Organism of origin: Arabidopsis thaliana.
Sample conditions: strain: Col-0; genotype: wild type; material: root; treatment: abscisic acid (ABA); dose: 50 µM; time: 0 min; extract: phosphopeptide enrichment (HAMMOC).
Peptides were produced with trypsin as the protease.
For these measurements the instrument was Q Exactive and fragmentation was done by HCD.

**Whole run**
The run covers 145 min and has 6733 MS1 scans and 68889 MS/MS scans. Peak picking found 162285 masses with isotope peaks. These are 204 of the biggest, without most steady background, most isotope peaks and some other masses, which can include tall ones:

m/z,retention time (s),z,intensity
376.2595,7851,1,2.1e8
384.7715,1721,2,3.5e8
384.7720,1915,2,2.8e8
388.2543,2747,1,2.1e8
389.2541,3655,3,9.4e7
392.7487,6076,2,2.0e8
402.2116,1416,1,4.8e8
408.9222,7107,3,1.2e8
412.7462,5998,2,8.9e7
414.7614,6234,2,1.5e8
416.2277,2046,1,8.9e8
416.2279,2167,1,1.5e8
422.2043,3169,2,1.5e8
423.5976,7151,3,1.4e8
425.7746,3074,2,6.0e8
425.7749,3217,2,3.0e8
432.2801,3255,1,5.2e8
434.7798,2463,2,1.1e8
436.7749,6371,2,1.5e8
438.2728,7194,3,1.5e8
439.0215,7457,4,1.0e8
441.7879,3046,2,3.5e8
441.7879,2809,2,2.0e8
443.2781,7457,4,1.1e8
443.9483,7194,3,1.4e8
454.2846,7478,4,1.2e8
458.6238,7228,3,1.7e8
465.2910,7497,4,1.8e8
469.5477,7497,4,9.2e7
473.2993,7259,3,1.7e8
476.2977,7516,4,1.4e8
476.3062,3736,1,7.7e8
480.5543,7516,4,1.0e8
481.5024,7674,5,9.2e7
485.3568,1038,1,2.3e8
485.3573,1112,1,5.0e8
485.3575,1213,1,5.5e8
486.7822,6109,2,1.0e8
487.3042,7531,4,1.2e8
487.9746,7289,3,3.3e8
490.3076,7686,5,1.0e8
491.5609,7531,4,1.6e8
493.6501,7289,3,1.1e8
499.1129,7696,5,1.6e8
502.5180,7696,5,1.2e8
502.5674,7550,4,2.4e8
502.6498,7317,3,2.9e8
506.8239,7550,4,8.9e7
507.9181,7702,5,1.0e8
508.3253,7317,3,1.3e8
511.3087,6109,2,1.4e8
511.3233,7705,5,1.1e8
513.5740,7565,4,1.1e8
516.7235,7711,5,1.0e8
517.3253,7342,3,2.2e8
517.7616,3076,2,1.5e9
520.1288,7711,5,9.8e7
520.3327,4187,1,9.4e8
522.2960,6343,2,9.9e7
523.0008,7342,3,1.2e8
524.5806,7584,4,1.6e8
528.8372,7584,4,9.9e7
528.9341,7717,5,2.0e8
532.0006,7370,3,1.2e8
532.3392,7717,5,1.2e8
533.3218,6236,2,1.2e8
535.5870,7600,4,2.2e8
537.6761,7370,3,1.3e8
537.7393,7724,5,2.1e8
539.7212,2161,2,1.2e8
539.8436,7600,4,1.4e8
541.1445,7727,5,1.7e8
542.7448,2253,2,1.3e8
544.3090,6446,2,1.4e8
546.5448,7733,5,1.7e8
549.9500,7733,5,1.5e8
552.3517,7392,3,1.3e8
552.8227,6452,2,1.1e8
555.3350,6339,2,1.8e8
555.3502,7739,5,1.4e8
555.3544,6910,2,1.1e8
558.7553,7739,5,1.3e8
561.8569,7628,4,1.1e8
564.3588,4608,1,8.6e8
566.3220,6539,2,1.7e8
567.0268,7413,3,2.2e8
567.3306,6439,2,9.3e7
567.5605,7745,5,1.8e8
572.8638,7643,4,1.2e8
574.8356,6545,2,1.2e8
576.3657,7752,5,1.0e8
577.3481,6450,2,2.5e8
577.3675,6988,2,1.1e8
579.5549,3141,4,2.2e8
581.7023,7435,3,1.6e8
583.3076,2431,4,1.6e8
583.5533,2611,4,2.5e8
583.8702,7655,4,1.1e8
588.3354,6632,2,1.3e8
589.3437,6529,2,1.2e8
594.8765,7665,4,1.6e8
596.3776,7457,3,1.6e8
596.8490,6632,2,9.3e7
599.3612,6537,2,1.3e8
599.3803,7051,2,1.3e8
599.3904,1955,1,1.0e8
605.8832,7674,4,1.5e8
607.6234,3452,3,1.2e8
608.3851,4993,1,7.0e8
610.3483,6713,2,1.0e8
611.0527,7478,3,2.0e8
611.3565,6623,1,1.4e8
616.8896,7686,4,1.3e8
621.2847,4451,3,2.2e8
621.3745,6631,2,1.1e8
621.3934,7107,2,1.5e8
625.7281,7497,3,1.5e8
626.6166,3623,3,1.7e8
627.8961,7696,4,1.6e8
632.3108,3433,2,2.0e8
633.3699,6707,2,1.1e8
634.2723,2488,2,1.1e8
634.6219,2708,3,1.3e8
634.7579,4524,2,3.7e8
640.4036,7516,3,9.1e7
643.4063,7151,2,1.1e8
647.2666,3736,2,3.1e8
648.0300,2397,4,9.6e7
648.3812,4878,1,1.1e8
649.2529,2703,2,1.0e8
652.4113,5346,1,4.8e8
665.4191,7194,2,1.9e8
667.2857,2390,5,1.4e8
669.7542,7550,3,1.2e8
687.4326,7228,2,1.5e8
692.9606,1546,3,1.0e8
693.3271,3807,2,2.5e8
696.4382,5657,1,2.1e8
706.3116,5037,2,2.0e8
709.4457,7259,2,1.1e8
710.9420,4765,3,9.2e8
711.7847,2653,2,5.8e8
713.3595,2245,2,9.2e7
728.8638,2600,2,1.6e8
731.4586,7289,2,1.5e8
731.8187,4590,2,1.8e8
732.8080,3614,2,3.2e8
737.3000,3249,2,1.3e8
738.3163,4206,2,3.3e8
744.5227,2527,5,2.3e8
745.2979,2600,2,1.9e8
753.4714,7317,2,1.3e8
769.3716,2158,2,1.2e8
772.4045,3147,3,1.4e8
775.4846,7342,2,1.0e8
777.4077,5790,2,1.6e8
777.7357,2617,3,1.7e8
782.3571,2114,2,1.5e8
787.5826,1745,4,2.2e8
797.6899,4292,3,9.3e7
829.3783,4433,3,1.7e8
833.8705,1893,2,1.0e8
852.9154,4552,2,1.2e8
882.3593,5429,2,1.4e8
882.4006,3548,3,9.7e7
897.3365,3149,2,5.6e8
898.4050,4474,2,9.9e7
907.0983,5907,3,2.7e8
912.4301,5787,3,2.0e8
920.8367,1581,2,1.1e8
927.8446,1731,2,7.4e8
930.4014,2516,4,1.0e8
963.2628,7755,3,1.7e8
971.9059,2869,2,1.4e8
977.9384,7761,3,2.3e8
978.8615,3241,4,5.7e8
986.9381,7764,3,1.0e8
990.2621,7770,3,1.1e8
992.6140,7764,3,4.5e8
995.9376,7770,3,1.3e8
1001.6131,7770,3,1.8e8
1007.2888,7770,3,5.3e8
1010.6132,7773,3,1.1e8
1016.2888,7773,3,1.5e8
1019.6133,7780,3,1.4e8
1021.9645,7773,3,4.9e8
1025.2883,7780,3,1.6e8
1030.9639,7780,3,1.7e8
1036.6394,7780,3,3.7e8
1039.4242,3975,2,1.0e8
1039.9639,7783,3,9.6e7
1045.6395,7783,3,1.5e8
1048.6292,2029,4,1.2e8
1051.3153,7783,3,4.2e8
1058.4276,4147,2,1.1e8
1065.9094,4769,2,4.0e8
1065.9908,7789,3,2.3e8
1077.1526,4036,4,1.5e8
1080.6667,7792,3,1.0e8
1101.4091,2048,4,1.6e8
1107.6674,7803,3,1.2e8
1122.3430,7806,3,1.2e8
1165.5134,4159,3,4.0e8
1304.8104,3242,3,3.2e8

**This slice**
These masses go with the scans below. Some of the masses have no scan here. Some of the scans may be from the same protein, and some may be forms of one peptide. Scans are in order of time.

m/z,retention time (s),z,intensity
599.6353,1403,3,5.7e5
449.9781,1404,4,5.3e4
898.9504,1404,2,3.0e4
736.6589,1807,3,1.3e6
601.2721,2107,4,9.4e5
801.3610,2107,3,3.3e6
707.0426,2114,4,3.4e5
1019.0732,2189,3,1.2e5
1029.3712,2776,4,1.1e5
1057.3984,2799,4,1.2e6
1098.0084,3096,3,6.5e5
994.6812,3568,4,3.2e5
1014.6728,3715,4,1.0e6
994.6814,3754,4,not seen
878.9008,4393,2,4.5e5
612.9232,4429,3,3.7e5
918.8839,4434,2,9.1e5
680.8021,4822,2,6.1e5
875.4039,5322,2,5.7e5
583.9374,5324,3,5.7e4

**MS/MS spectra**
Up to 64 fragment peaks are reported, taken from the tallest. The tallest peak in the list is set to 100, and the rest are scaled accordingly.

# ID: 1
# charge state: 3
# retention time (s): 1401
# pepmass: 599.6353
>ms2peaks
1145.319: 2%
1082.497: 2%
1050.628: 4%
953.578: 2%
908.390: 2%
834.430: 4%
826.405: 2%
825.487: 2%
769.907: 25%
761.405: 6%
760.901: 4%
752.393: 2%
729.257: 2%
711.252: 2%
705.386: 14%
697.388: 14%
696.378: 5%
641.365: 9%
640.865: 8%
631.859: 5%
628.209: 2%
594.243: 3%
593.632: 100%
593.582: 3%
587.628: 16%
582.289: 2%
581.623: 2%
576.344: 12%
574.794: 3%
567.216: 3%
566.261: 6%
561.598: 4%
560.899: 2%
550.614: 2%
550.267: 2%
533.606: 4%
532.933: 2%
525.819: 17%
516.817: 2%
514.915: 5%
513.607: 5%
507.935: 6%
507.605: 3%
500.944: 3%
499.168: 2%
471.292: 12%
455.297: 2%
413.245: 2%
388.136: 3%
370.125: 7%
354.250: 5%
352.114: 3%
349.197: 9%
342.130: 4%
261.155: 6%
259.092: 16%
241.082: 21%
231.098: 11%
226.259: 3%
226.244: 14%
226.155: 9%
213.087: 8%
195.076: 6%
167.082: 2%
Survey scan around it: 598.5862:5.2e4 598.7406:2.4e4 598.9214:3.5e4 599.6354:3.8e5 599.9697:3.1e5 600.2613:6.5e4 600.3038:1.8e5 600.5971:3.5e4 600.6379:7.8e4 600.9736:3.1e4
Peak identities: y(2) +NK 261.155, y(4) +PI 471.292, y(6) +PE 697.388, y(6) 2+ 349.197, y(7) +K 825.487, y(7) 2+ 413.245, y(8) +K 953.578, y(9) +P 1050.628, y(9) 2+ 525.819, y(10) 2+ +T 576.344, y(11) 2+ +E 640.865, y(12) 2+ +E 705.386, y(13) 2+ +E 769.907, y(13) 3+ 513.607, y(14) 2+ +E 834.430, b(2) +EE 259.092, b(3) +E 388.136, y(9)-H2O 2+ 516.817, y(11)-H2O 2+ 631.859, y(12)-H2O 2+ 696.378, y(13)-H2O 2+ 760.901, b(2)-H2O 241.082, b(3)-H2O 370.125, b(4)-H2O 499.168, b(5)-H2O 628.209, b(6)-H2O 729.257, b(9)-H2O 1082.497, a(2) 231.098, parent-H2O 3+ 593.632, internal-PK 226.155, internal-PKK 354.250, internal-TPKK 455.297, y(11) 2+ iso1 641.365, y(13)-H2O 2+ iso1 761.405
Proposed peptide: EEEEETPKKPEPINK, almost certain
Protein: Histone deacetylase HDT2 (HDT2, Q56WH4)

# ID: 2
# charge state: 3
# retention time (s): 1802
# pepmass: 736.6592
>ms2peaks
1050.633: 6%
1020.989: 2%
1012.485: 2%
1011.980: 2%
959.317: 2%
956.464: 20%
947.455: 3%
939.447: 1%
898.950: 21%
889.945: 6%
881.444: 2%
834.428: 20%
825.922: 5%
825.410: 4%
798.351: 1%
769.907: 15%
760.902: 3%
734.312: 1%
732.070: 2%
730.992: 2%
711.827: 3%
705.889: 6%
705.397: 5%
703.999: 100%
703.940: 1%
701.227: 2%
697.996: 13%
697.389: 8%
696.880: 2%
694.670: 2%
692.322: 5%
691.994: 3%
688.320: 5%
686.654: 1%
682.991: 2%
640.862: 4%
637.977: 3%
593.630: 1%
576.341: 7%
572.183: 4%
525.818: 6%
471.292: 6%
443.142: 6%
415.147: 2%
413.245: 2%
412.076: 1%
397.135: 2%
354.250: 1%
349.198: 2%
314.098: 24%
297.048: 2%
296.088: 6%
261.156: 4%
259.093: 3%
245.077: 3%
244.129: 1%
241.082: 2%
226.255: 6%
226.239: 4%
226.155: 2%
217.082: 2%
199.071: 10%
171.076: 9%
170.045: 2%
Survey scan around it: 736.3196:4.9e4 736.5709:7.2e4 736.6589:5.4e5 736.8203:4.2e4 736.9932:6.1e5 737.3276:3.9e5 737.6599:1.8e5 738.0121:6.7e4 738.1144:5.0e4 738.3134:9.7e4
Compared with scan 1, this peptide measures about 411.07 Da heavier. The peaks in common include scan 1's y(6) 2+, y(7) 2+, y(9), y(9) 2+, y(10) 2+, y(11) 2+, y(13) 2+ and y(14) 2+.
Peak identities: y(2) +NK 261.156, y(4) +PI 471.292, y(6) +PE 697.389, y(6) 2+ 349.198, y(7) 2+ +K 413.245, y(9) +PK 1050.633, y(9) 2+ 525.818, y(10) 2+ +T 576.341, y(11) 2+ +E 640.862, y(13) 2+ +EE 769.907, y(14) 2+ +E 834.428, y(15) 2+ +E 898.950, y(16) 2+ +D 956.464, y(16) 3+ 637.977, y(17) 2+ +E 1020.989, b(2) +S(+79.97)E 297.048, b(3) +D 412.076, y(2)-NH3 244.129, y(13)-H2O 2+ 760.902, y(14)-NH3 2+ 825.922, y(15)-H2O 2+ 889.945, y(16)-H2O 2+ 947.455, y(17)-H2O 2+ 1011.980, b(2)-H3PO4 199.071, b(3)-H3PO4 314.098, b(4)-H3PO4 443.142, b(5)-H3PO4 572.183, b(6)-H3PO4 701.227, b(8)-H3PO4 959.317, parent-H3PO4 3+ 703.999, internal-ED-CO 217.082, internal-PK 226.155, internal-EE-H2O 241.082, internal-ED 245.077, internal-EE 259.093, internal-PKK 354.250, y(17)-H2O 2+ iso1 1012.485
Proposed peptide: S(+79.97)EDEEEEETPKKPEPINK, almost certain
Protein: Histone deacetylase HDT2 (HDT2, Q56WH4)

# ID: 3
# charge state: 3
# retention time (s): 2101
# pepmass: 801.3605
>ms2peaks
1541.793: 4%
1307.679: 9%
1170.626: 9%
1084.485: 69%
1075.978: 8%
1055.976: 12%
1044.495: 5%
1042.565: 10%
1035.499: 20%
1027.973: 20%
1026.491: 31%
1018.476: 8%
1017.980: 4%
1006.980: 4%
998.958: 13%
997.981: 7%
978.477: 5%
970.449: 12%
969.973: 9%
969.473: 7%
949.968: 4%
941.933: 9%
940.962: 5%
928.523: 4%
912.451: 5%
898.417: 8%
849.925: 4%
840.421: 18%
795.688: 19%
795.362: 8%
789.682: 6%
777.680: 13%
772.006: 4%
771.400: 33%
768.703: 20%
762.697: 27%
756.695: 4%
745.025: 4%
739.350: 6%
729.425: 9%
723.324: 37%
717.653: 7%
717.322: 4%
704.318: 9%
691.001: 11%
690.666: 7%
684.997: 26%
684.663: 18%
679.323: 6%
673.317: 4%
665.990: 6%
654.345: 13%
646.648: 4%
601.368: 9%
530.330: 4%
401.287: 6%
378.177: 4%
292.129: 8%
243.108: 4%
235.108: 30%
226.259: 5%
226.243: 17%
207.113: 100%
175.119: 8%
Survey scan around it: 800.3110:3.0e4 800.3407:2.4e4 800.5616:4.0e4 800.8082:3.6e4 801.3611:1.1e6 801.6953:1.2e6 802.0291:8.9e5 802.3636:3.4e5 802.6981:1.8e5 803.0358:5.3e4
Peak identities: y(1) +R 175.119, y(3) +IL 401.287, y(4) +E 530.330, y(5) +A 601.368, y(6) +Q 729.425, y(8) +QA 928.523, y(9) +N 1042.565, y(10) +Q 1170.626, y(11) +H 1307.679, y(11) 2+ 654.345, y(13) +PH 1541.793, y(13) 2+ 771.400, y(15) 2+ +SS(+79.97) 898.417, y(16) 2+ +S 941.933, y(17) 2+ +G 970.449, y(18) 2+ +G 998.958, y(20) 2+ +GG 1055.976, y(20) 3+ 704.318, y(21) 2+ +G 1084.485, y(21) 3+ 723.324, y(22) 3+ +Y 777.680, b(2) +AY 235.108, b(3) +G 292.129, y(18)-H3PO4 2+ 949.968, y(19)-H3PO4 2+ 978.477, y(20)-H3PO4 2+ 1006.980, y(21)-H3PO4 2+ 1035.499, y(21)-NH3 2+ 1075.978, a(2) 207.113, parent-H3PO4 3+ 768.703, parent-H2O 3+ 795.362, parent-NH3 3+ 795.688, internal-QN 243.108
Proposed peptide: AYGGGGGSSS(+79.97)PHHQNQAQAEILR, more likely than not or AYGGGGGSS(+79.97)SPHHQNQAQAEILR, less likely
Protein: LOB domain-containing protein 36 (LBD36, Q9FKZ3)

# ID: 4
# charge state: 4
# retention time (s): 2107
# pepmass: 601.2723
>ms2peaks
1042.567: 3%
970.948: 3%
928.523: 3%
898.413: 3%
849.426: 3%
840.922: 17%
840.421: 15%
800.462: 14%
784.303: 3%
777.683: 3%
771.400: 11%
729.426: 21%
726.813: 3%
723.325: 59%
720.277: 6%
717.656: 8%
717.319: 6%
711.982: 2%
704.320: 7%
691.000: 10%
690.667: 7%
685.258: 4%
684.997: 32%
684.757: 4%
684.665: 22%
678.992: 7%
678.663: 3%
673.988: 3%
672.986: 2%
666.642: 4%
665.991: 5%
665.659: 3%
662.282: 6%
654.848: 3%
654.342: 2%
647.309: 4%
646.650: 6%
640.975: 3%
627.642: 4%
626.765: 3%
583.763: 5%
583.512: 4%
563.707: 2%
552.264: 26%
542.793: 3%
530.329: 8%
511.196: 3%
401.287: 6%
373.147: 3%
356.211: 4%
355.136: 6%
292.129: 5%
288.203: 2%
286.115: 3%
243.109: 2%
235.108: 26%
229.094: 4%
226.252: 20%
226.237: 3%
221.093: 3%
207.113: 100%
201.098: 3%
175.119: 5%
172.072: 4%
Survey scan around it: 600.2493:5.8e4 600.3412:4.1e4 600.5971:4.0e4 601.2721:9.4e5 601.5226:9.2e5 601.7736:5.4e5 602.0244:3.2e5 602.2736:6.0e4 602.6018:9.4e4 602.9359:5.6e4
Peak identities: y(1) +R 175.119, y(2) +L 288.203, y(3) +I 401.287, y(4) +E 530.329, y(6) +QA 729.426, y(7) +A 800.462, y(8) +Q 928.523, y(9) +N 1042.567, y(11) 2+ +HQ 654.342, y(13) 2+ +PH 771.400, y(15) 2+ +SS(+79.97) 898.413, y(20) 3+ 704.320, y(21) 3+ +G 723.325, y(22) 3+ +Y 777.683, y(22) 4+ 583.512, b(2) +AY 235.108, b(3) +G 292.129, y(6)-H2O 2+ 356.211, y(15)-H3PO4 2+ 849.426, a(2) 207.113, internal-GGG 172.072, internal-YG 221.093, internal-GGGG 229.094, internal-QN 243.109, y(22) 4+ iso1 583.763, y(11) 2+ iso1 654.848
Proposed peptide: AYGGGGGSSS(+79.97)PHHQNQAQAEILR, more likely than not or AYGGGGGSS(+79.97)SPHHQNQAQAEILR, less likely
Protein: LOB domain-containing protein 36 (LBD36, Q9FKZ3)

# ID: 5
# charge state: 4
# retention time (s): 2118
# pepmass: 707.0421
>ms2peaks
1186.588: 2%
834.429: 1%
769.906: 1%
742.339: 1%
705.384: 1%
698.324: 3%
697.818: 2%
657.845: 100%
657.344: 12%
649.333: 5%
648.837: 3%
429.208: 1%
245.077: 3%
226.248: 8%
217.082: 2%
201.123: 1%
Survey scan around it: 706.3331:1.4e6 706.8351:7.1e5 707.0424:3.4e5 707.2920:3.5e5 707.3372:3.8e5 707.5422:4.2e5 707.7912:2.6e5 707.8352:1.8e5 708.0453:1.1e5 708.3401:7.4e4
Compared with scan 1, this peptide measures about 1028.26 Da heavier. The peaks in common include that scan's y(12) 2+, y(13) 2+ and y(14) 2+.
Peak identities: y(12) 2+ 705.384, y(13) 2+ +E 769.906, y(14) 2+ +E 834.429, b(2) +DE 245.077, a(2) 217.082
Proposed peptide: DEEEDS(+79.97)EDEEEEETPKKPEPINK, about even
Protein: Histone deacetylase HDT2 (HDT2, Q56WH4), if the peptide is right

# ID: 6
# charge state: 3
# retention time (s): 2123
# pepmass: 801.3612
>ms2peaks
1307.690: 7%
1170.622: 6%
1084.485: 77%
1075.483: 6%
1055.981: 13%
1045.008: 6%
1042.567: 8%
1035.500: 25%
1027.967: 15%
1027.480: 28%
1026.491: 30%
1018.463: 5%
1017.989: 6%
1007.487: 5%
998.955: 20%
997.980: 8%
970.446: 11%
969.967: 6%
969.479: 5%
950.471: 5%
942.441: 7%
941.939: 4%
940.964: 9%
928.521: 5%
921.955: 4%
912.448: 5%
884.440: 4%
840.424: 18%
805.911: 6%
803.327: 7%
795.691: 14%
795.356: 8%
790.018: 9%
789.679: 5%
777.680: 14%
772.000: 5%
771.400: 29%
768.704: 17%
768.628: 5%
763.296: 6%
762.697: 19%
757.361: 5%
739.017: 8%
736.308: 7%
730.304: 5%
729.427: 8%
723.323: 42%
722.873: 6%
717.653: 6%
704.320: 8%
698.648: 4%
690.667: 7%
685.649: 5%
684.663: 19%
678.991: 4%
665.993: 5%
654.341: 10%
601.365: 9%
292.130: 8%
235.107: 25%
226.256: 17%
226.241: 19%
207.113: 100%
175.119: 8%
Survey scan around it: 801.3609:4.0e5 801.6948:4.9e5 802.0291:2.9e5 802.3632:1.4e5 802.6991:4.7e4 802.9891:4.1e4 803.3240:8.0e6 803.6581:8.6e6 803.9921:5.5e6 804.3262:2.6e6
Peak identities: y(1) +R 175.119, y(5) 601.365, y(6) +Q 729.427, y(8) +QA 928.521, y(9) +N 1042.567, y(10) +Q 1170.622, y(11) +H 1307.690, y(11) 2+ 654.341, y(12) 2+ +H 722.873, y(13) 2+ +P 771.400, y(16) 2+ +SSS(+79.97) 941.939, y(17) 2+ +G 970.446, y(18) 2+ +G 998.955, y(20) 2+ +GG 1055.981, y(20) 3+ 704.320, y(21) 2+ +G 1084.485, y(21) 3+ 723.323, y(22) 3+ +Y 777.680, b(2) +AY 235.107, b(3) +G 292.130, y(14)-H3PO4 2+ 805.911, y(19)-H2O 2+ 1018.463, y(21)-H3PO4 2+ 1035.500, y(21)-H2O 2+ 1075.483, b(10)-H3PO4 763.296, a(2) 207.113, parent-H3PO4 3+ 768.704, parent-H2O 3+ 795.356, parent-NH3 3+ 795.691, y(16) 2+ iso1 942.441
Proposed peptide: AYGGGGGSSS(+79.97)PHHQNQAQAEILR, highly likely
Protein: LOB domain-containing protein 36 (LBD36, Q9FKZ3)

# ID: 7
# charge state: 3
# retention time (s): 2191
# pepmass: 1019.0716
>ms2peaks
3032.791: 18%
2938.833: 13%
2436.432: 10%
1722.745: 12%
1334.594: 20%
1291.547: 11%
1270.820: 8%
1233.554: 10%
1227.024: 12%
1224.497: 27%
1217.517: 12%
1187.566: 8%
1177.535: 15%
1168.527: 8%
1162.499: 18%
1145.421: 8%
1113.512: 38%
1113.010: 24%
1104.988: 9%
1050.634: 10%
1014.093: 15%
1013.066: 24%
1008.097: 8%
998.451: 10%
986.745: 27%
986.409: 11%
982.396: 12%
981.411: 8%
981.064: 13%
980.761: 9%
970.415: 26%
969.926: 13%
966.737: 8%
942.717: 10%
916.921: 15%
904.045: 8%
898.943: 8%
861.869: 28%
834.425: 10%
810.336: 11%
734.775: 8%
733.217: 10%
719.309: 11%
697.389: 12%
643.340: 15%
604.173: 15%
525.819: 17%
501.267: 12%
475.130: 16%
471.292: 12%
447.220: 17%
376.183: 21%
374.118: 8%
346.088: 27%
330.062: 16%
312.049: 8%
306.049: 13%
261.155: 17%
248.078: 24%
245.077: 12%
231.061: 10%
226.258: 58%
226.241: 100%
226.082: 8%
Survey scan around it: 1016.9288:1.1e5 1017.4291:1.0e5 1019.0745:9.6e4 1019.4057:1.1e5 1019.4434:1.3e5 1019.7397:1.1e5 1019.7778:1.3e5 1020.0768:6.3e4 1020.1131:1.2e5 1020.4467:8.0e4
Against scan 2, the neutral mass is about 847.24 Da heavier. Recurring here: scan 2's y(2), y(4), y(6), y(9), y(9) 2+, y(14) 2+ and y(15) 2+.
Peak identities: y(2) +NK 261.155, y(4) +PI 471.292, y(6) +PE 697.389, y(9) +PKK 1050.634, y(9) 2+ 525.819, y(14) 2+ 834.425, y(15) 2+ +E 898.943, y(22) 3+ 904.045, b(2) +DD 231.061, b(3) +D 346.088, b(4) +E 475.130, b(5) +E 604.173, b(6) +E 733.217, y(19)-H3PO4 2+ 1113.010, y(20)-H3PO4 2+ 1177.535, y(20)-H2O 2+ 1217.517, parent-H3PO4 3+ 986.409, parent-H2O 3+ 1013.066, internal-DEE 374.118, parent-H3PO4 3+ iso1 986.745, y(19)-H3PO4 2+ iso1 1113.512
Proposed peptide: DDDEEEDS(+79.97)EDEEEEETPKKPEPINK, highly likely
Protein: Histone deacetylase HDT2 (HDT2, Q56WH4)

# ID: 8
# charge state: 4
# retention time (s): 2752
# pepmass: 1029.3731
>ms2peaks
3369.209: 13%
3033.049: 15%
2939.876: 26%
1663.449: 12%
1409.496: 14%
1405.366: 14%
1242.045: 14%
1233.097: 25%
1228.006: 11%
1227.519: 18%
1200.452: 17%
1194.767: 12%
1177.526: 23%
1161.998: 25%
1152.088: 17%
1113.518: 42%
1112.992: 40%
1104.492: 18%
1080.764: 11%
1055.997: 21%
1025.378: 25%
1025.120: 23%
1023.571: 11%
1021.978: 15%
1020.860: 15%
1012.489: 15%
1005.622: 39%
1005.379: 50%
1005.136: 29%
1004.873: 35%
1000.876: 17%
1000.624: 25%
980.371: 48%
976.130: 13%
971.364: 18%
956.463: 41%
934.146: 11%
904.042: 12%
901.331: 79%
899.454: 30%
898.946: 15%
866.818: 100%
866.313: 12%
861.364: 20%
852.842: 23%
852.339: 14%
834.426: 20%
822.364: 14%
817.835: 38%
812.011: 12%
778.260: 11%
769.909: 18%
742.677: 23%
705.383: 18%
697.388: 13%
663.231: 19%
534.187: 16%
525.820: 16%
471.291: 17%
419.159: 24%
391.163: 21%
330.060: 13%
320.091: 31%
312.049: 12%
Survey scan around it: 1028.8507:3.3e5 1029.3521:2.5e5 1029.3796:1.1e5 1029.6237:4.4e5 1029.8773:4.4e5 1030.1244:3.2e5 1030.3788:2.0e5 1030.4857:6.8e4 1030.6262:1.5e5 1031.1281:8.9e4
Relative to scan 7, this peptide measures about 1059.27 Da heavier. Shared peaks include that scan's y(4), y(6), y(9) 2+, y(14) 2+, y(15) 2+ and y(22) 3+. Shifted by that mass: that scan's b(3) to 1405.366 (b(12) here), b(5) to 1663.449 (b(14) here).
Peak identities: y(4) 471.291, y(6) +PE 697.388, y(9) 2+ +PKK 525.820, y(12) 2+ +EET 705.383, y(13) 2+ +E 769.909, y(14) 2+ +E 834.426, y(15) 2+ +E 898.946, y(16) 2+ +D 956.463, y(18) 2+ +S(+79.97)E 1104.492, y(19) 2+ +D 1161.998, y(22) 3+ +EEE 904.042, b(3) +GM(+15.99)D 320.091, b(4) +V 419.159, b(5) +D 534.187, b(6) +E 663.231, b(7) +D 778.260, b(12) 1405.366, b(14) +EE 1663.449, y(19)-H3PO4 2+ 1112.992, y(20)-H3PO4 2+ 1177.526, y(21)-H3PO4 2+ 1242.045, a(4) 391.163, parent-H3PO4 4+ 1004.873, parent-NH3 4+ 1025.120, y(15) 2+ iso1 899.454, parent-NH3 4+ iso1 1025.378
Proposed peptide: GM(+15.99)DVDEDDS(+79.97)DDDEEEDS(+79.97)EDEEEEETPKKPEPINK, almost certain
Protein: Histone deacetylase HDT2 (HDT2, Q56WH4)

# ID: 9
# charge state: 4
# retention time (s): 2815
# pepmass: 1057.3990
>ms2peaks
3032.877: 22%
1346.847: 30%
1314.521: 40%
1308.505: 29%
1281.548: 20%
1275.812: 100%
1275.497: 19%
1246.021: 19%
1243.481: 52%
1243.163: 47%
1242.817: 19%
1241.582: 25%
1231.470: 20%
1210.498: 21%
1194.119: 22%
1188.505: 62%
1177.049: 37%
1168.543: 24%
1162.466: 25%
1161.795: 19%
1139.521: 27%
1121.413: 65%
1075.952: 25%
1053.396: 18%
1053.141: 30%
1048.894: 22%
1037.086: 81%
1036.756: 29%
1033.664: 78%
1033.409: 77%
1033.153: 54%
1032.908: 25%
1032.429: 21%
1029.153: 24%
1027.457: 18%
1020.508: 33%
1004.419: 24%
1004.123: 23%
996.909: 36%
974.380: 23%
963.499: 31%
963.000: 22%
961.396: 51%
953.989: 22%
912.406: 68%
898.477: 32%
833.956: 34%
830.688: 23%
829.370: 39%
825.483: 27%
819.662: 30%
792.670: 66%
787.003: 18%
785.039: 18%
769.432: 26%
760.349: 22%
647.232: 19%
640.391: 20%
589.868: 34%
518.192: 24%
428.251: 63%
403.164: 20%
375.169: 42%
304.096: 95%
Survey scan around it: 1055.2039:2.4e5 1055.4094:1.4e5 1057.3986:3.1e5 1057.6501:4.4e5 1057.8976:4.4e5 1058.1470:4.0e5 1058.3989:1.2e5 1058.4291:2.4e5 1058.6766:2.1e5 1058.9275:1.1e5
Peak identities: y(7) 825.483, y(10) 2+ +PKK 589.868, y(11) 2+ +T 640.391, y(13) 2+ +EE 769.432, y(14) 2+ +E 833.956, y(15) 2+ +E 898.477, y(16) 2+ +E 963.000, y(17) 2+ +D 1020.508, y(19) 2+ +S(+79.97)E 1168.543, y(29) 3+ 1194.119, y(32) 3+ +VDE 1308.505, y(33) 3+ +D 1346.847, b(3) +GMD 304.096, b(4) +V 403.164, b(5) +D 518.192, b(6) +E 647.232, y(16)-H2O 2+ 953.989, y(20)-H3PO4 2+ 1177.049, y(21)-H3PO4 2+ 1241.582, y(21)-H2O 2+ 1281.548, a(4) 375.169, parent-H3PO4 4+ 1032.908, parent-NH3 4+ 1053.141, y(16) 2+ iso1 963.499, parent-H3PO4 4+ iso1 1033.153, parent-H3PO4 4+ iso2 1033.409, parent-H3PO4 4+ iso3 1033.664, parent-NH3 4+ iso1 1053.396
Proposed peptide: GMDVDEDDS(+79.97)DDDEEEDS(+79.97)EDEEEEETPKKPEPINKK, highly likely
Protein: Histone deacetylase HDT2 (HDT2, Q56WH4)

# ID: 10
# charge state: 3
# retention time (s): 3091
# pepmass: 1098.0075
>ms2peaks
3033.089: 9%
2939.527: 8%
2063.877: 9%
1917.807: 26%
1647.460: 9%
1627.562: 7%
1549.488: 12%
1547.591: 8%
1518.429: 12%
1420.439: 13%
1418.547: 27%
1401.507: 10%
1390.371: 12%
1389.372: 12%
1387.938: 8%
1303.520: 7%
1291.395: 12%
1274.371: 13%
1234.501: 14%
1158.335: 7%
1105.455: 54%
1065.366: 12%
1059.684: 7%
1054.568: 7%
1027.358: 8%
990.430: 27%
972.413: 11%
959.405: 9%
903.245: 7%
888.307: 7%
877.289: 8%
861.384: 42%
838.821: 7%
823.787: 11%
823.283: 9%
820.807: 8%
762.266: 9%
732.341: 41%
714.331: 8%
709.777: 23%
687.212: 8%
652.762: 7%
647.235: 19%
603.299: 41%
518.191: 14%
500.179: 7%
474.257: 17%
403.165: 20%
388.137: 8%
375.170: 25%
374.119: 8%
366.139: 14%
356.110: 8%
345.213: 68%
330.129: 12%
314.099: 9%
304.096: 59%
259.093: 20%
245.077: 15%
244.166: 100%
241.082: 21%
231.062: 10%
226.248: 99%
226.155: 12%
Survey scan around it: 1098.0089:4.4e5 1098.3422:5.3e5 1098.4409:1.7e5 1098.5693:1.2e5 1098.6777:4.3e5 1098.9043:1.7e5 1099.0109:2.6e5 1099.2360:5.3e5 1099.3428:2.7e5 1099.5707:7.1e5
Against scan 9, the neutral mass is about 934.57 Da lighter. The peaks in common include that scan's b(3), b(4), b(5) and b(6).
Peak identities: y(2) +PK 244.166, y(3) +T 345.213, y(4) +E 474.257, y(5) +E 603.299, y(6) +E 732.341, y(7) +E 861.384, y(8) +E 990.430, y(9) +D 1105.455, y(10) +E 1234.501, y(11) +S(+79.97) 1401.507, y(13) 2+ +ED 823.283, b(3) +GMD 304.096, b(4) +V 403.165, b(5) +D 518.191, b(6) +E 647.235, b(7) +D 762.266, b(8) +D 877.289, b(12) 1389.372, b(13) +E 1518.429, b(14) +E 1647.460, y(2)-H2O 226.155, y(6)-H2O 714.331, y(8)-H2O 972.413, y(11)-H3PO4 1303.520, y(12)-H3PO4 1418.547, y(12)-H3PO4 2+ 709.777, y(13)-H3PO4 1547.591, y(13)-H2O 1627.562, y(14)-H3PO4 2+ 838.821, b(5)-H2O 500.179, b(12)-H3PO4 1291.395, b(13)-H3PO4 1420.439, b(14)-H3PO4 1549.488, a(4) 375.170, internal-DD 231.062, internal-EE-H2O 241.082, internal-DE 245.077, internal-EE 259.093, internal-DVD 330.129, internal-DEE-H2O 356.110, internal-DEE 374.119, internal-EEE 388.137, y(13) 2+ iso1 823.787, b(12) iso1 1390.371
Proposed peptide: GMDVDEDDS(+79.97)DDDEEEDS(+79.97)EDEEEEETPK, almost certain
Protein: Histone deacetylase HDT2 (HDT2, Q56WH4)

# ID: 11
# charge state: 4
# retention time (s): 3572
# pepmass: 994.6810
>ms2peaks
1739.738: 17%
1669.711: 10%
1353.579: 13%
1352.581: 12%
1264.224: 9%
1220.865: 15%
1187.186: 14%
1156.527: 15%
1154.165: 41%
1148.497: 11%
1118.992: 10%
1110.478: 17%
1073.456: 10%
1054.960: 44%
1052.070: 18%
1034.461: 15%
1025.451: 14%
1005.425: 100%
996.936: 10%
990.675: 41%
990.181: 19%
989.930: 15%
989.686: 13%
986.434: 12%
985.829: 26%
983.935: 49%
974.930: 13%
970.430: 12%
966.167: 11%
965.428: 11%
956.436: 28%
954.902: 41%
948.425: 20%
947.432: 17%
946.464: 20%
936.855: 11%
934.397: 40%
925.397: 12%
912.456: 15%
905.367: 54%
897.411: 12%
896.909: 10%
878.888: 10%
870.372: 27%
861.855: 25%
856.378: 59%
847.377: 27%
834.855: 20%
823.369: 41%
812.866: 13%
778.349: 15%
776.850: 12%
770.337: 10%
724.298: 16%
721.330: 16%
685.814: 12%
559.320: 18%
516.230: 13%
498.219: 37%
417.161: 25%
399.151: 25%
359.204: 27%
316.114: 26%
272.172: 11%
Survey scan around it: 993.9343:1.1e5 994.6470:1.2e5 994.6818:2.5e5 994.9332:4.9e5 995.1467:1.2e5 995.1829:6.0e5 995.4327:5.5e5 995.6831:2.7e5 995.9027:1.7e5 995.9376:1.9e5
Peak identities: y(2) +PR 272.172, y(3) +S 359.204, y(5) +TV 559.320, y(8) +SHE 912.456, y(10) +ED 1156.527, y(12) 2+ +DV 685.814, y(13) 2+ +A 721.330, y(14) 2+ +N 778.349, y(15) 2+ +S(+79.97) 861.855, y(16) 2+ +S 905.367, y(17) 2+ +V 954.902, y(18) 2+ +T 1005.425, y(19) 2+ +V 1054.960, y(20) 2+ +Q 1118.992, y(29) 3+ 1073.456, y(31) 3+ +NQ 1154.165, y(32) 3+ +V 1187.186, y(33) 3+ +T 1220.865, b(3) +DAE 316.114, b(4) +T 417.161, b(5) +V 516.230, b(14) 2+ 770.337, b(15) 2+ +E 834.855, b(16) +A 1739.738, b(16) 2+ 870.372, b(17) 2+ +Q 934.397, b(18) 2+ +V 983.935, b(19) 2+ +T 1034.461, y(12)-NH3 1353.579, y(15)-H3PO4 2+ 812.866, y(16)-H3PO4 2+ 856.378, y(18)-H3PO4 2+ 956.436, y(20)-NH3 2+ 1110.478, b(4)-H2O 399.151, b(5)-H2O 498.219, b(17)-H2O 2+ 925.397, b(18)-H2O 2+ 974.930, b(19)-H2O 2+ 1025.451, parent-H2O 4+ 990.181
Proposed peptide: DAETVNQTSHPTEEEAQVTVSS(+79.97)NADVEDSHETVSPR, almost certain
Protein: Protein WVD2-like 5 (WDL5, Q94C48)

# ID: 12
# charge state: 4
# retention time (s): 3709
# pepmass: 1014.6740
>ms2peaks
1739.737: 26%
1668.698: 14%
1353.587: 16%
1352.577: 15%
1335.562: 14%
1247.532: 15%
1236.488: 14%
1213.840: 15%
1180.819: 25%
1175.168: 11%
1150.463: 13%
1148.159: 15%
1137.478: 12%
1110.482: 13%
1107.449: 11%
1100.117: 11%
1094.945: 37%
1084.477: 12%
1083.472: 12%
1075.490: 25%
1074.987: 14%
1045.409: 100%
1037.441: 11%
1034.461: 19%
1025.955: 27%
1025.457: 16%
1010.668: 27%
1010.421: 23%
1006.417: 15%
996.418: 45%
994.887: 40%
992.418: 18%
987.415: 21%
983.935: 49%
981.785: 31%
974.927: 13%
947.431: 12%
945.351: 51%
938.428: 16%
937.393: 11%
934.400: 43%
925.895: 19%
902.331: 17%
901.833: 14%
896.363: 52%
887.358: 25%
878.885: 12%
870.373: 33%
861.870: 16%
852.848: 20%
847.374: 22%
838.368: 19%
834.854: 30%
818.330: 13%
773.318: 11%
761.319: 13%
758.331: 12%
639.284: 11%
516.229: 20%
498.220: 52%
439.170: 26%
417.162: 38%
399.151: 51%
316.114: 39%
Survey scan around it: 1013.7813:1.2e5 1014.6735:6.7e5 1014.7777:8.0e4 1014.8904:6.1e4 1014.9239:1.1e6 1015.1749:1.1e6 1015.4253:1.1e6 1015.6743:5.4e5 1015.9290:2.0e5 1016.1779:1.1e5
Relative to scan 11, this peptide measures about 79.97 Da heavier. Recurring here: that scan's b(4), b(5), b(15) 2+, b(16), b(16) 2+, b(17) 2+, b(18) 2+ and b(19) 2+. Moved by the same mass, divided by the ion's charge: scan 11's y(3) to 439.170, y(5) to 639.284, y(8) to 992.418, y(10) to 1236.488, y(13) 2+ to 761.319.
Peak identities: y(3) +S(+79.97)PR 439.170, y(5) +TV 639.284, y(8) +SHE 992.418, y(9) +D 1107.449, y(10) +E 1236.488, y(11) +V 1335.562, y(13) 2+ +AD 761.319, y(14) 2+ +N 818.330, y(15) 2+ +S(+79.97) 901.833, y(16) 2+ +S 945.351, y(17) 2+ +V 994.887, y(18) 2+ +T 1045.409, y(19) 2+ +V 1094.945, y(29) 3+ 1100.117, y(31) 3+ +NQ 1180.819, y(32) 3+ +V 1213.840, y(33) 3+ +T 1247.532, b(3) +DAE 316.114, b(4) +T 417.162, b(5) +V 516.229, b(7) +NQ 758.331, b(10) +TSH 1083.472, b(15) 1668.698, b(15) 2+ 834.854, b(16) +A 1739.737, b(16) 2+ 870.373, b(17) 2+ +Q 934.400, b(18) 2+ +V 983.935, b(19) 2+ +T 1034.461, y(15)-H3PO4 2+ 852.848, y(16)-H3PO4 2+ 896.363, y(18)-H3PO4 2+ 996.418, y(20)-NH3 2+ 1150.463, b(4)-H2O 399.151, b(5)-H2O 498.220, b(17)-NH3 2+ 925.895, b(18)-H2O 2+ 974.927, b(19)-H2O 2+ 1025.457, b(19)-NH3 2+ 1025.955, b(20)-H2O 2+ 1074.987, b(20)-NH3 2+ 1075.490, parent-NH3 4+ 1010.421, y(15) 2+ iso1 902.331, parent-NH3 4+ iso1 1010.668, b(10) iso1 1084.477
Proposed peptide: DAETVNQTSHPTEEEAQVTVSS(+79.97)NADVEDSHETVS(+79.97)PR, highly likely
Protein: Protein WVD2-like 5 (WDL5, Q94C48)

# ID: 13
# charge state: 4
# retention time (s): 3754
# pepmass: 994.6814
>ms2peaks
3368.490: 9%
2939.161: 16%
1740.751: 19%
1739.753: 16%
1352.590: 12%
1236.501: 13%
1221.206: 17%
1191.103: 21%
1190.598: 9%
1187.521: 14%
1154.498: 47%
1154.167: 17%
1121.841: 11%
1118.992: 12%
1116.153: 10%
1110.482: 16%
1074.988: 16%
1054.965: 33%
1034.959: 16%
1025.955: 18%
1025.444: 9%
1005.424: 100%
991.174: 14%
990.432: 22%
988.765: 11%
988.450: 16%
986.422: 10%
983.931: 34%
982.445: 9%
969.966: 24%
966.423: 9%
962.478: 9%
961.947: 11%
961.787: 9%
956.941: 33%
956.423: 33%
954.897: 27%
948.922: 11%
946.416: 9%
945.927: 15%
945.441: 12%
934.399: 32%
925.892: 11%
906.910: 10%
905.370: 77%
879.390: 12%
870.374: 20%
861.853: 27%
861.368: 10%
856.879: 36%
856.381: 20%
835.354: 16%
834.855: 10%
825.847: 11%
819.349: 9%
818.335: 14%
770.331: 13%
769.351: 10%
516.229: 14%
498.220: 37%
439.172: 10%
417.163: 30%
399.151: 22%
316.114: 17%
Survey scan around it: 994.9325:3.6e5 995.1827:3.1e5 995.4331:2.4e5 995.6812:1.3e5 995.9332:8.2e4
The same precursor as scan 11, but 3 min later. A modification may sit on another residue here, which would move the fragments between the two sites. Recurring here: scan 11's b(18) 2+, y(15) 2+, y(16) 2+, y(17) 2+, y(18) 2+, y(19) 2+, y(20) 2+ and y(31) 3+.
Peak identities: y(3) +S(+79.97)PR 439.172, y(10) 1236.501, y(14) 2+ 818.335, y(15) 2+ +S 861.853, y(16) 2+ +S 905.370, y(17) 2+ +V 954.897, y(18) 2+ +T 1005.424, y(19) 2+ +V 1054.965, y(20) 2+ +Q 1118.992, y(21) 2+ +A 1154.498, y(30) 3+ 1116.153, y(31) 3+ +N 1154.167, b(3) +DAE 316.114, b(4) +T 417.163, b(5) +V 516.229, b(9) 946.416, b(14) 2+ 770.331, b(15) 2+ +E 834.855, b(16) +A 1739.753, b(16) 2+ 870.374, b(17) 2+ +Q 934.399, b(18) 2+ +V 983.931, y(12)-H3PO4 1352.590, y(14)-H3PO4 2+ 769.351, y(16)-H3PO4 2+ 856.381, y(18)-H3PO4 2+ 956.423, y(20)-NH3 2+ 1110.482, b(4)-H2O 399.151, b(5)-H2O 498.220, b(15)-H2O 2+ 825.847, b(16)-H2O 2+ 861.368, b(17)-NH3 2+ 925.892, b(19)-H2O 2+ 1025.444, b(19)-NH3 2+ 1025.955, b(20)-H2O 2+ 1074.988, parent-NH3 4+ 990.432, b(15) 2+ iso1 835.354, y(16)-H3PO4 2+ iso1 856.879, b(16) iso1 1740.751
Proposed peptide: DAETVNQTSHPTEEEAQVTVSSNADVEDSHETVS(+79.97)PR, highly likely
Protein: Protein WVD2-like 5 (WDL5, Q94C48)

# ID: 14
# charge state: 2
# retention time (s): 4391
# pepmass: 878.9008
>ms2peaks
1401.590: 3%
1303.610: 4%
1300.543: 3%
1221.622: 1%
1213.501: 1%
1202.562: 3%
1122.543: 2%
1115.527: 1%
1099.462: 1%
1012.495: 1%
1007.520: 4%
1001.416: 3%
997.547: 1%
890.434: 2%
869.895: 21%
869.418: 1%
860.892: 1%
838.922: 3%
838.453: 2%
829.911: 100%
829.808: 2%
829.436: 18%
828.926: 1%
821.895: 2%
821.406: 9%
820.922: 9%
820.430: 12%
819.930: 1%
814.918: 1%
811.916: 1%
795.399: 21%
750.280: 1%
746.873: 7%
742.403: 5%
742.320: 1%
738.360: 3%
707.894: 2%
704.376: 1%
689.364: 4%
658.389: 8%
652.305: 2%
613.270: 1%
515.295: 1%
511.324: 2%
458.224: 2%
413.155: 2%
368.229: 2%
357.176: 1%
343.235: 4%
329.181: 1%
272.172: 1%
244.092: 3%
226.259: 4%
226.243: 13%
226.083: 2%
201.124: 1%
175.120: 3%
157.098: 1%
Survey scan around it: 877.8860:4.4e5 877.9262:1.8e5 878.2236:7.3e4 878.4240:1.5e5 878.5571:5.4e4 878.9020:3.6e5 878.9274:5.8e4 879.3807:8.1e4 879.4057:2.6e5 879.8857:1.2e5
Peak identities: y(1) +R 175.120, y(6) 658.389, y(9) +SFD 1007.520, y(10) +D 1122.543, y(11) +V 1221.622, y(12) 2+ +R 689.364, y(13) 2+ +D 746.873, y(14) 2+ +P 795.399, b(6) 750.280, y(3)-NH3 368.229, y(13)-NH3 2+ 738.360, b(6)-H3PO4 652.305, b(9)-H3PO4 1001.416, parent-H3PO4 2+ 829.911, parent-H2O 2+ 869.895
Proposed peptide: S(+79.97)PDRVDSFDVSSPIR, almost certain
Protein: Zinc finger CCCH domain-containing protein 49 (At4g29190, Q9M0G2)

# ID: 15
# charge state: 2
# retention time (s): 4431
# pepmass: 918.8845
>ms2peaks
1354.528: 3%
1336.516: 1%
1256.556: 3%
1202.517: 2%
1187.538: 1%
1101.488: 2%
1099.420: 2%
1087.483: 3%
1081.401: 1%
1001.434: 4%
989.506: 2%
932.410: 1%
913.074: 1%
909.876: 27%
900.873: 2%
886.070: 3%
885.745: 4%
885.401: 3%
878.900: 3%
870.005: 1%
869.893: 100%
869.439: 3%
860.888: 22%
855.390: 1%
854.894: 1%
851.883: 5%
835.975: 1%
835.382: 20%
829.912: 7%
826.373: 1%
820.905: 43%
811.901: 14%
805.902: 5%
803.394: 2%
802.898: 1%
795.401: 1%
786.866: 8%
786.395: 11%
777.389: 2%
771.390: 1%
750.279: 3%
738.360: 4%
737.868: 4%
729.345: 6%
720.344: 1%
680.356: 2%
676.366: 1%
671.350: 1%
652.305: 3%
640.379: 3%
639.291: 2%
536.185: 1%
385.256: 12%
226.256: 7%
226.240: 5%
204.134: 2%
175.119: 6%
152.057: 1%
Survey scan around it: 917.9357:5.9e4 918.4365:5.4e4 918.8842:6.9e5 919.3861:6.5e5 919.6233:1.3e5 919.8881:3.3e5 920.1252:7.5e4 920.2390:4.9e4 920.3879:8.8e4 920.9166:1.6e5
Relative to scan 14, this peptide measures about 79.97 Da heavier. Shared peaks include scan 14's b(6) and y(1). Shifted by that mass, divided by the ion's charge: that scan's y(6) to 738.360, y(9) to 1087.483, y(10) to 1202.517, y(12) 2+ to 729.345, y(13) 2+ to 786.866.
Peak identities: y(1) +R 175.119, y(3) +PI 385.256, y(5) +SS(+79.97) 639.291, y(6) +V 738.360, y(9) +SFD 1087.483, y(10) +D 1202.517, y(12) 2+ +RV 729.345, y(13) 2+ +D 786.866, y(14) 2+ +P 835.382, b(4) 536.185, b(6) +VD 750.279, b(9) +SFD 1099.420, y(6)-H3PO4 640.379, y(6)-H2O 720.344, y(9)-H3PO4 989.506, y(12)-H3PO4 2+ 680.356, y(13)-H3PO4 2+ 737.868, y(14)-H3PO4 2+ 786.395, y(14)-H2O 2+ 826.373, b(6)-H3PO4 652.305, b(9)-H3PO4 1001.434, b(9)-H2O 1081.401, b(11)-H3PO4 1187.538, b(12)-H3PO4 1354.528, parent-H3PO4 2+ 869.893, parent-H2O 2+ 909.876
Proposed peptide: S(+79.97)PDRVDSFDVSS(+79.97)PIR, almost certain
Protein: Zinc finger CCCH domain-containing protein 49 (At4g29190, Q9M0G2)

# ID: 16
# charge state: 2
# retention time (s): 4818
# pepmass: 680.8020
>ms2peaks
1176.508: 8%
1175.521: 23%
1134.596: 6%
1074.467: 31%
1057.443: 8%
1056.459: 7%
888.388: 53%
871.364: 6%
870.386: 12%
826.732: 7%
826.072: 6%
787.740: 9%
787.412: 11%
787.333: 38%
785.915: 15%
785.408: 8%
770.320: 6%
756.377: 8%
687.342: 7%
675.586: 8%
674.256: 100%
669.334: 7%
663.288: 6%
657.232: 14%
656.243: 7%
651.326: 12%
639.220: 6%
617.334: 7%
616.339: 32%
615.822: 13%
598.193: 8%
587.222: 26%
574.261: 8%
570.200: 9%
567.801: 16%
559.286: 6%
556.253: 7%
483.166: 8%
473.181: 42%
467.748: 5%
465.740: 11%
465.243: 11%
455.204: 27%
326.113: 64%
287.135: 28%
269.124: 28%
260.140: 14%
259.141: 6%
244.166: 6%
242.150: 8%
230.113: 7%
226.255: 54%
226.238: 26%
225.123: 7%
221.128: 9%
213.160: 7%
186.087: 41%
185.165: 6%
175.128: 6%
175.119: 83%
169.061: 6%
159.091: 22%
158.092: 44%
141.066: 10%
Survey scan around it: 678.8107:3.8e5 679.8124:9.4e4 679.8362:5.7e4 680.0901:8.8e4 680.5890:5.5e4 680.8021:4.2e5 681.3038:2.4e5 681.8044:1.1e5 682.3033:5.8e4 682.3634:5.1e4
Peak identities: y(1) +R 175.119, y(2) +C(+47.98) 326.113, y(3) +F 473.181, y(4) +N 587.222, y(5) +S 674.256, y(6) +L 787.333, y(7) +T 888.388, y(8) +W 1074.467, y(9) +T 1175.521, b(2) +NA 186.087, b(3) +T 287.135, b(5) +WT 574.261, b(6) +L 687.342, y(4)-NH3 570.200, y(5)-H2O 656.243, y(5)-NH3 657.232, y(6)-NH3 770.320, y(7)-NH3 871.364, y(8)-H2O 1056.459, y(8)-NH3 1057.443, b(2)-NH3 169.061, b(3)-H2O 269.124, b(4)-H2O 455.204, b(5)-H2O 556.253, b(6)-H2O 669.334, a(2) 158.092, a(3) 259.141, Imm-W 159.091
Proposed peptide: NATWTLSNFC(+47.98)R, highly likely
Protein: Importin subunit alpha (AXX17_At4g18920, A0A178V0W7) (or a close relative)

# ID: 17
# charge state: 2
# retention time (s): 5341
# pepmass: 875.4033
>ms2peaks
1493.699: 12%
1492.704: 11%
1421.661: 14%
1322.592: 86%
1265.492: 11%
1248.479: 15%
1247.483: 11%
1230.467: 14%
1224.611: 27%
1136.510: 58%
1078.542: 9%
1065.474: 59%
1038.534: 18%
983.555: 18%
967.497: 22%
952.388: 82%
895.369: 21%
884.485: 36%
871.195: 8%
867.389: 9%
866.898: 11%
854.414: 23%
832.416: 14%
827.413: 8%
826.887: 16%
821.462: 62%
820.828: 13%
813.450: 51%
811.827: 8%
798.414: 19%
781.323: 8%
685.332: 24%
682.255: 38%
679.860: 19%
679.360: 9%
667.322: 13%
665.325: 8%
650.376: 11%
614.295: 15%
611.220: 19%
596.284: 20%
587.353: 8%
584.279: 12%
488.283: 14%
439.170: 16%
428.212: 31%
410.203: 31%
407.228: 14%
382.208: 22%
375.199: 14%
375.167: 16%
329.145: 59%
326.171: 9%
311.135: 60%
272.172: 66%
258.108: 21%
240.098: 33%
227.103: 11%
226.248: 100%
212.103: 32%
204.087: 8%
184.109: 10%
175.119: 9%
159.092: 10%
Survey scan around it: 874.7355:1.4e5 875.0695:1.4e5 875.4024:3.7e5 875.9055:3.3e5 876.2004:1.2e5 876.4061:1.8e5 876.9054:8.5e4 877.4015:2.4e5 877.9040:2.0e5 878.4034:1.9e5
Peak identities: y(1) +R 175.119, y(2) +P 272.172, y(3) +S(+79.97) 439.170, y(5) +GD 611.220, y(6) +A 682.255, y(7) +V 781.323, y(8) +N 895.369, y(9) +G 952.388, y(10) +L 1065.474, y(11) +A 1136.510, y(12) +W 1322.592, y(13) +V 1421.661, y(14) +A 1492.704, b(2) +EQ 258.108, b(3) +A 329.145, b(4) +V 428.212, b(5) +W 614.295, b(6) +A 685.332, b(7) +L 798.414, y(6)-H3PO4 584.279, y(9)-H3PO4 854.414, y(10)-H3PO4 967.497, y(11)-H3PO4 1038.534, y(12)-H3PO4 1224.611, b(2)-H2O 240.098, b(3)-H2O 311.135, b(4)-H2O 410.203, b(5)-H2O 596.284, b(6)-H2O 667.322, Imm-W 159.092, y(14) iso1 1493.699
Proposed peptide: EQAVWALGNVAGDS(+79.97)PR, almost certain
Protein: Importin subunit alpha (AXX17_At4g18920, A0A178V0W7) (or a close relative)

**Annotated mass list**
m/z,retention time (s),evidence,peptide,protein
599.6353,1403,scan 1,EEEEETPKKPEPINK,HDT2
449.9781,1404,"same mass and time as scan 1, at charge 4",EEEEETPKKPEPINK,HDT2
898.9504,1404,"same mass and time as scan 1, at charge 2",EEEEETPKKPEPINK,HDT2
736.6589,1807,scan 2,S(+79.97)EDEEEEETPKKPEPINK,HDT2
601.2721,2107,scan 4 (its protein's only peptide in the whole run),AYGGGGGSSS(+79.97)PHHQNQAQAEILR (site uncertain),LBD36 (rests on one peptide)
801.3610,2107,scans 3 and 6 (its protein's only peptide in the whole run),AYGGGGGSSS(+79.97)PHHQNQAQAEILR,LBD36 (rests on one peptide)
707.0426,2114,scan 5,DEEEDS(+79.97)EDEEEEETPKKPEPINK (uncertain),"HDT2, if the peptide is right"
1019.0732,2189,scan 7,DDDEEEDS(+79.97)EDEEEEETPKKPEPINK,HDT2
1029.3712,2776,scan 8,GM(+15.99)DVDEDDS(+79.97)DDDEEEDS(+79.97)EDEEEEETPKKPEPINK,HDT2
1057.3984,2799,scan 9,GMDVDEDDS(+79.97)DDDEEEDS(+79.97)EDEEEEETPKKPEPINKK,HDT2
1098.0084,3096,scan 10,GMDVDEDDS(+79.97)DDDEEEDS(+79.97)EDEEEEETPK,HDT2
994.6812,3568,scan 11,DAETVNQTSHPTEEEAQVTVSS(+79.97)NADVEDSHETVSPR,WDL5
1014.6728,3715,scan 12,DAETVNQTSHPTEEEAQVTVSS(+79.97)NADVEDSHETVS(+79.97)PR,WDL5
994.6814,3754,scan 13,DAETVNQTSHPTEEEAQVTVSSNADVEDSHETVS(+79.97)PR,WDL5
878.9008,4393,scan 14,S(+79.97)PDRVDSFDVSSPIR,At4g29190
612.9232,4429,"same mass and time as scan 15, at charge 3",S(+79.97)PDRVDSFDVSS(+79.97)PIR,At4g29190
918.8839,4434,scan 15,S(+79.97)PDRVDSFDVSS(+79.97)PIR,At4g29190
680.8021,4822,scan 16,NATWTLSNFC(+47.98)R,Importin subunit alpha (A0A178V0W7) (or a close relative)
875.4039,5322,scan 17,EQAVWALGNVAGDS(+79.97)PR,Importin subunit alpha (A0A178V0W7) (or a close relative)
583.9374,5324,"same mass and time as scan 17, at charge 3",EQAVWALGNVAGDS(+79.97)PR,Importin subunit alpha (A0A178V0W7) (or a close relative)

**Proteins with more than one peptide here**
- Scans 1, 2, 7, 8, 9 and 10: 6 peptides of Histone deacetylase HDT2 (HDT2, Q56WH4). These scans cover residues 175-209 of its 306 residues. Scan 5 may belong here too.
- Scans 16 and 17: 2 peptides of Importin subunit alpha (AXX17_At4g18920, A0A178V0W7). These scans cover residues 181-196 and 225-235 of its 535 residues. Each could also come from a close relative.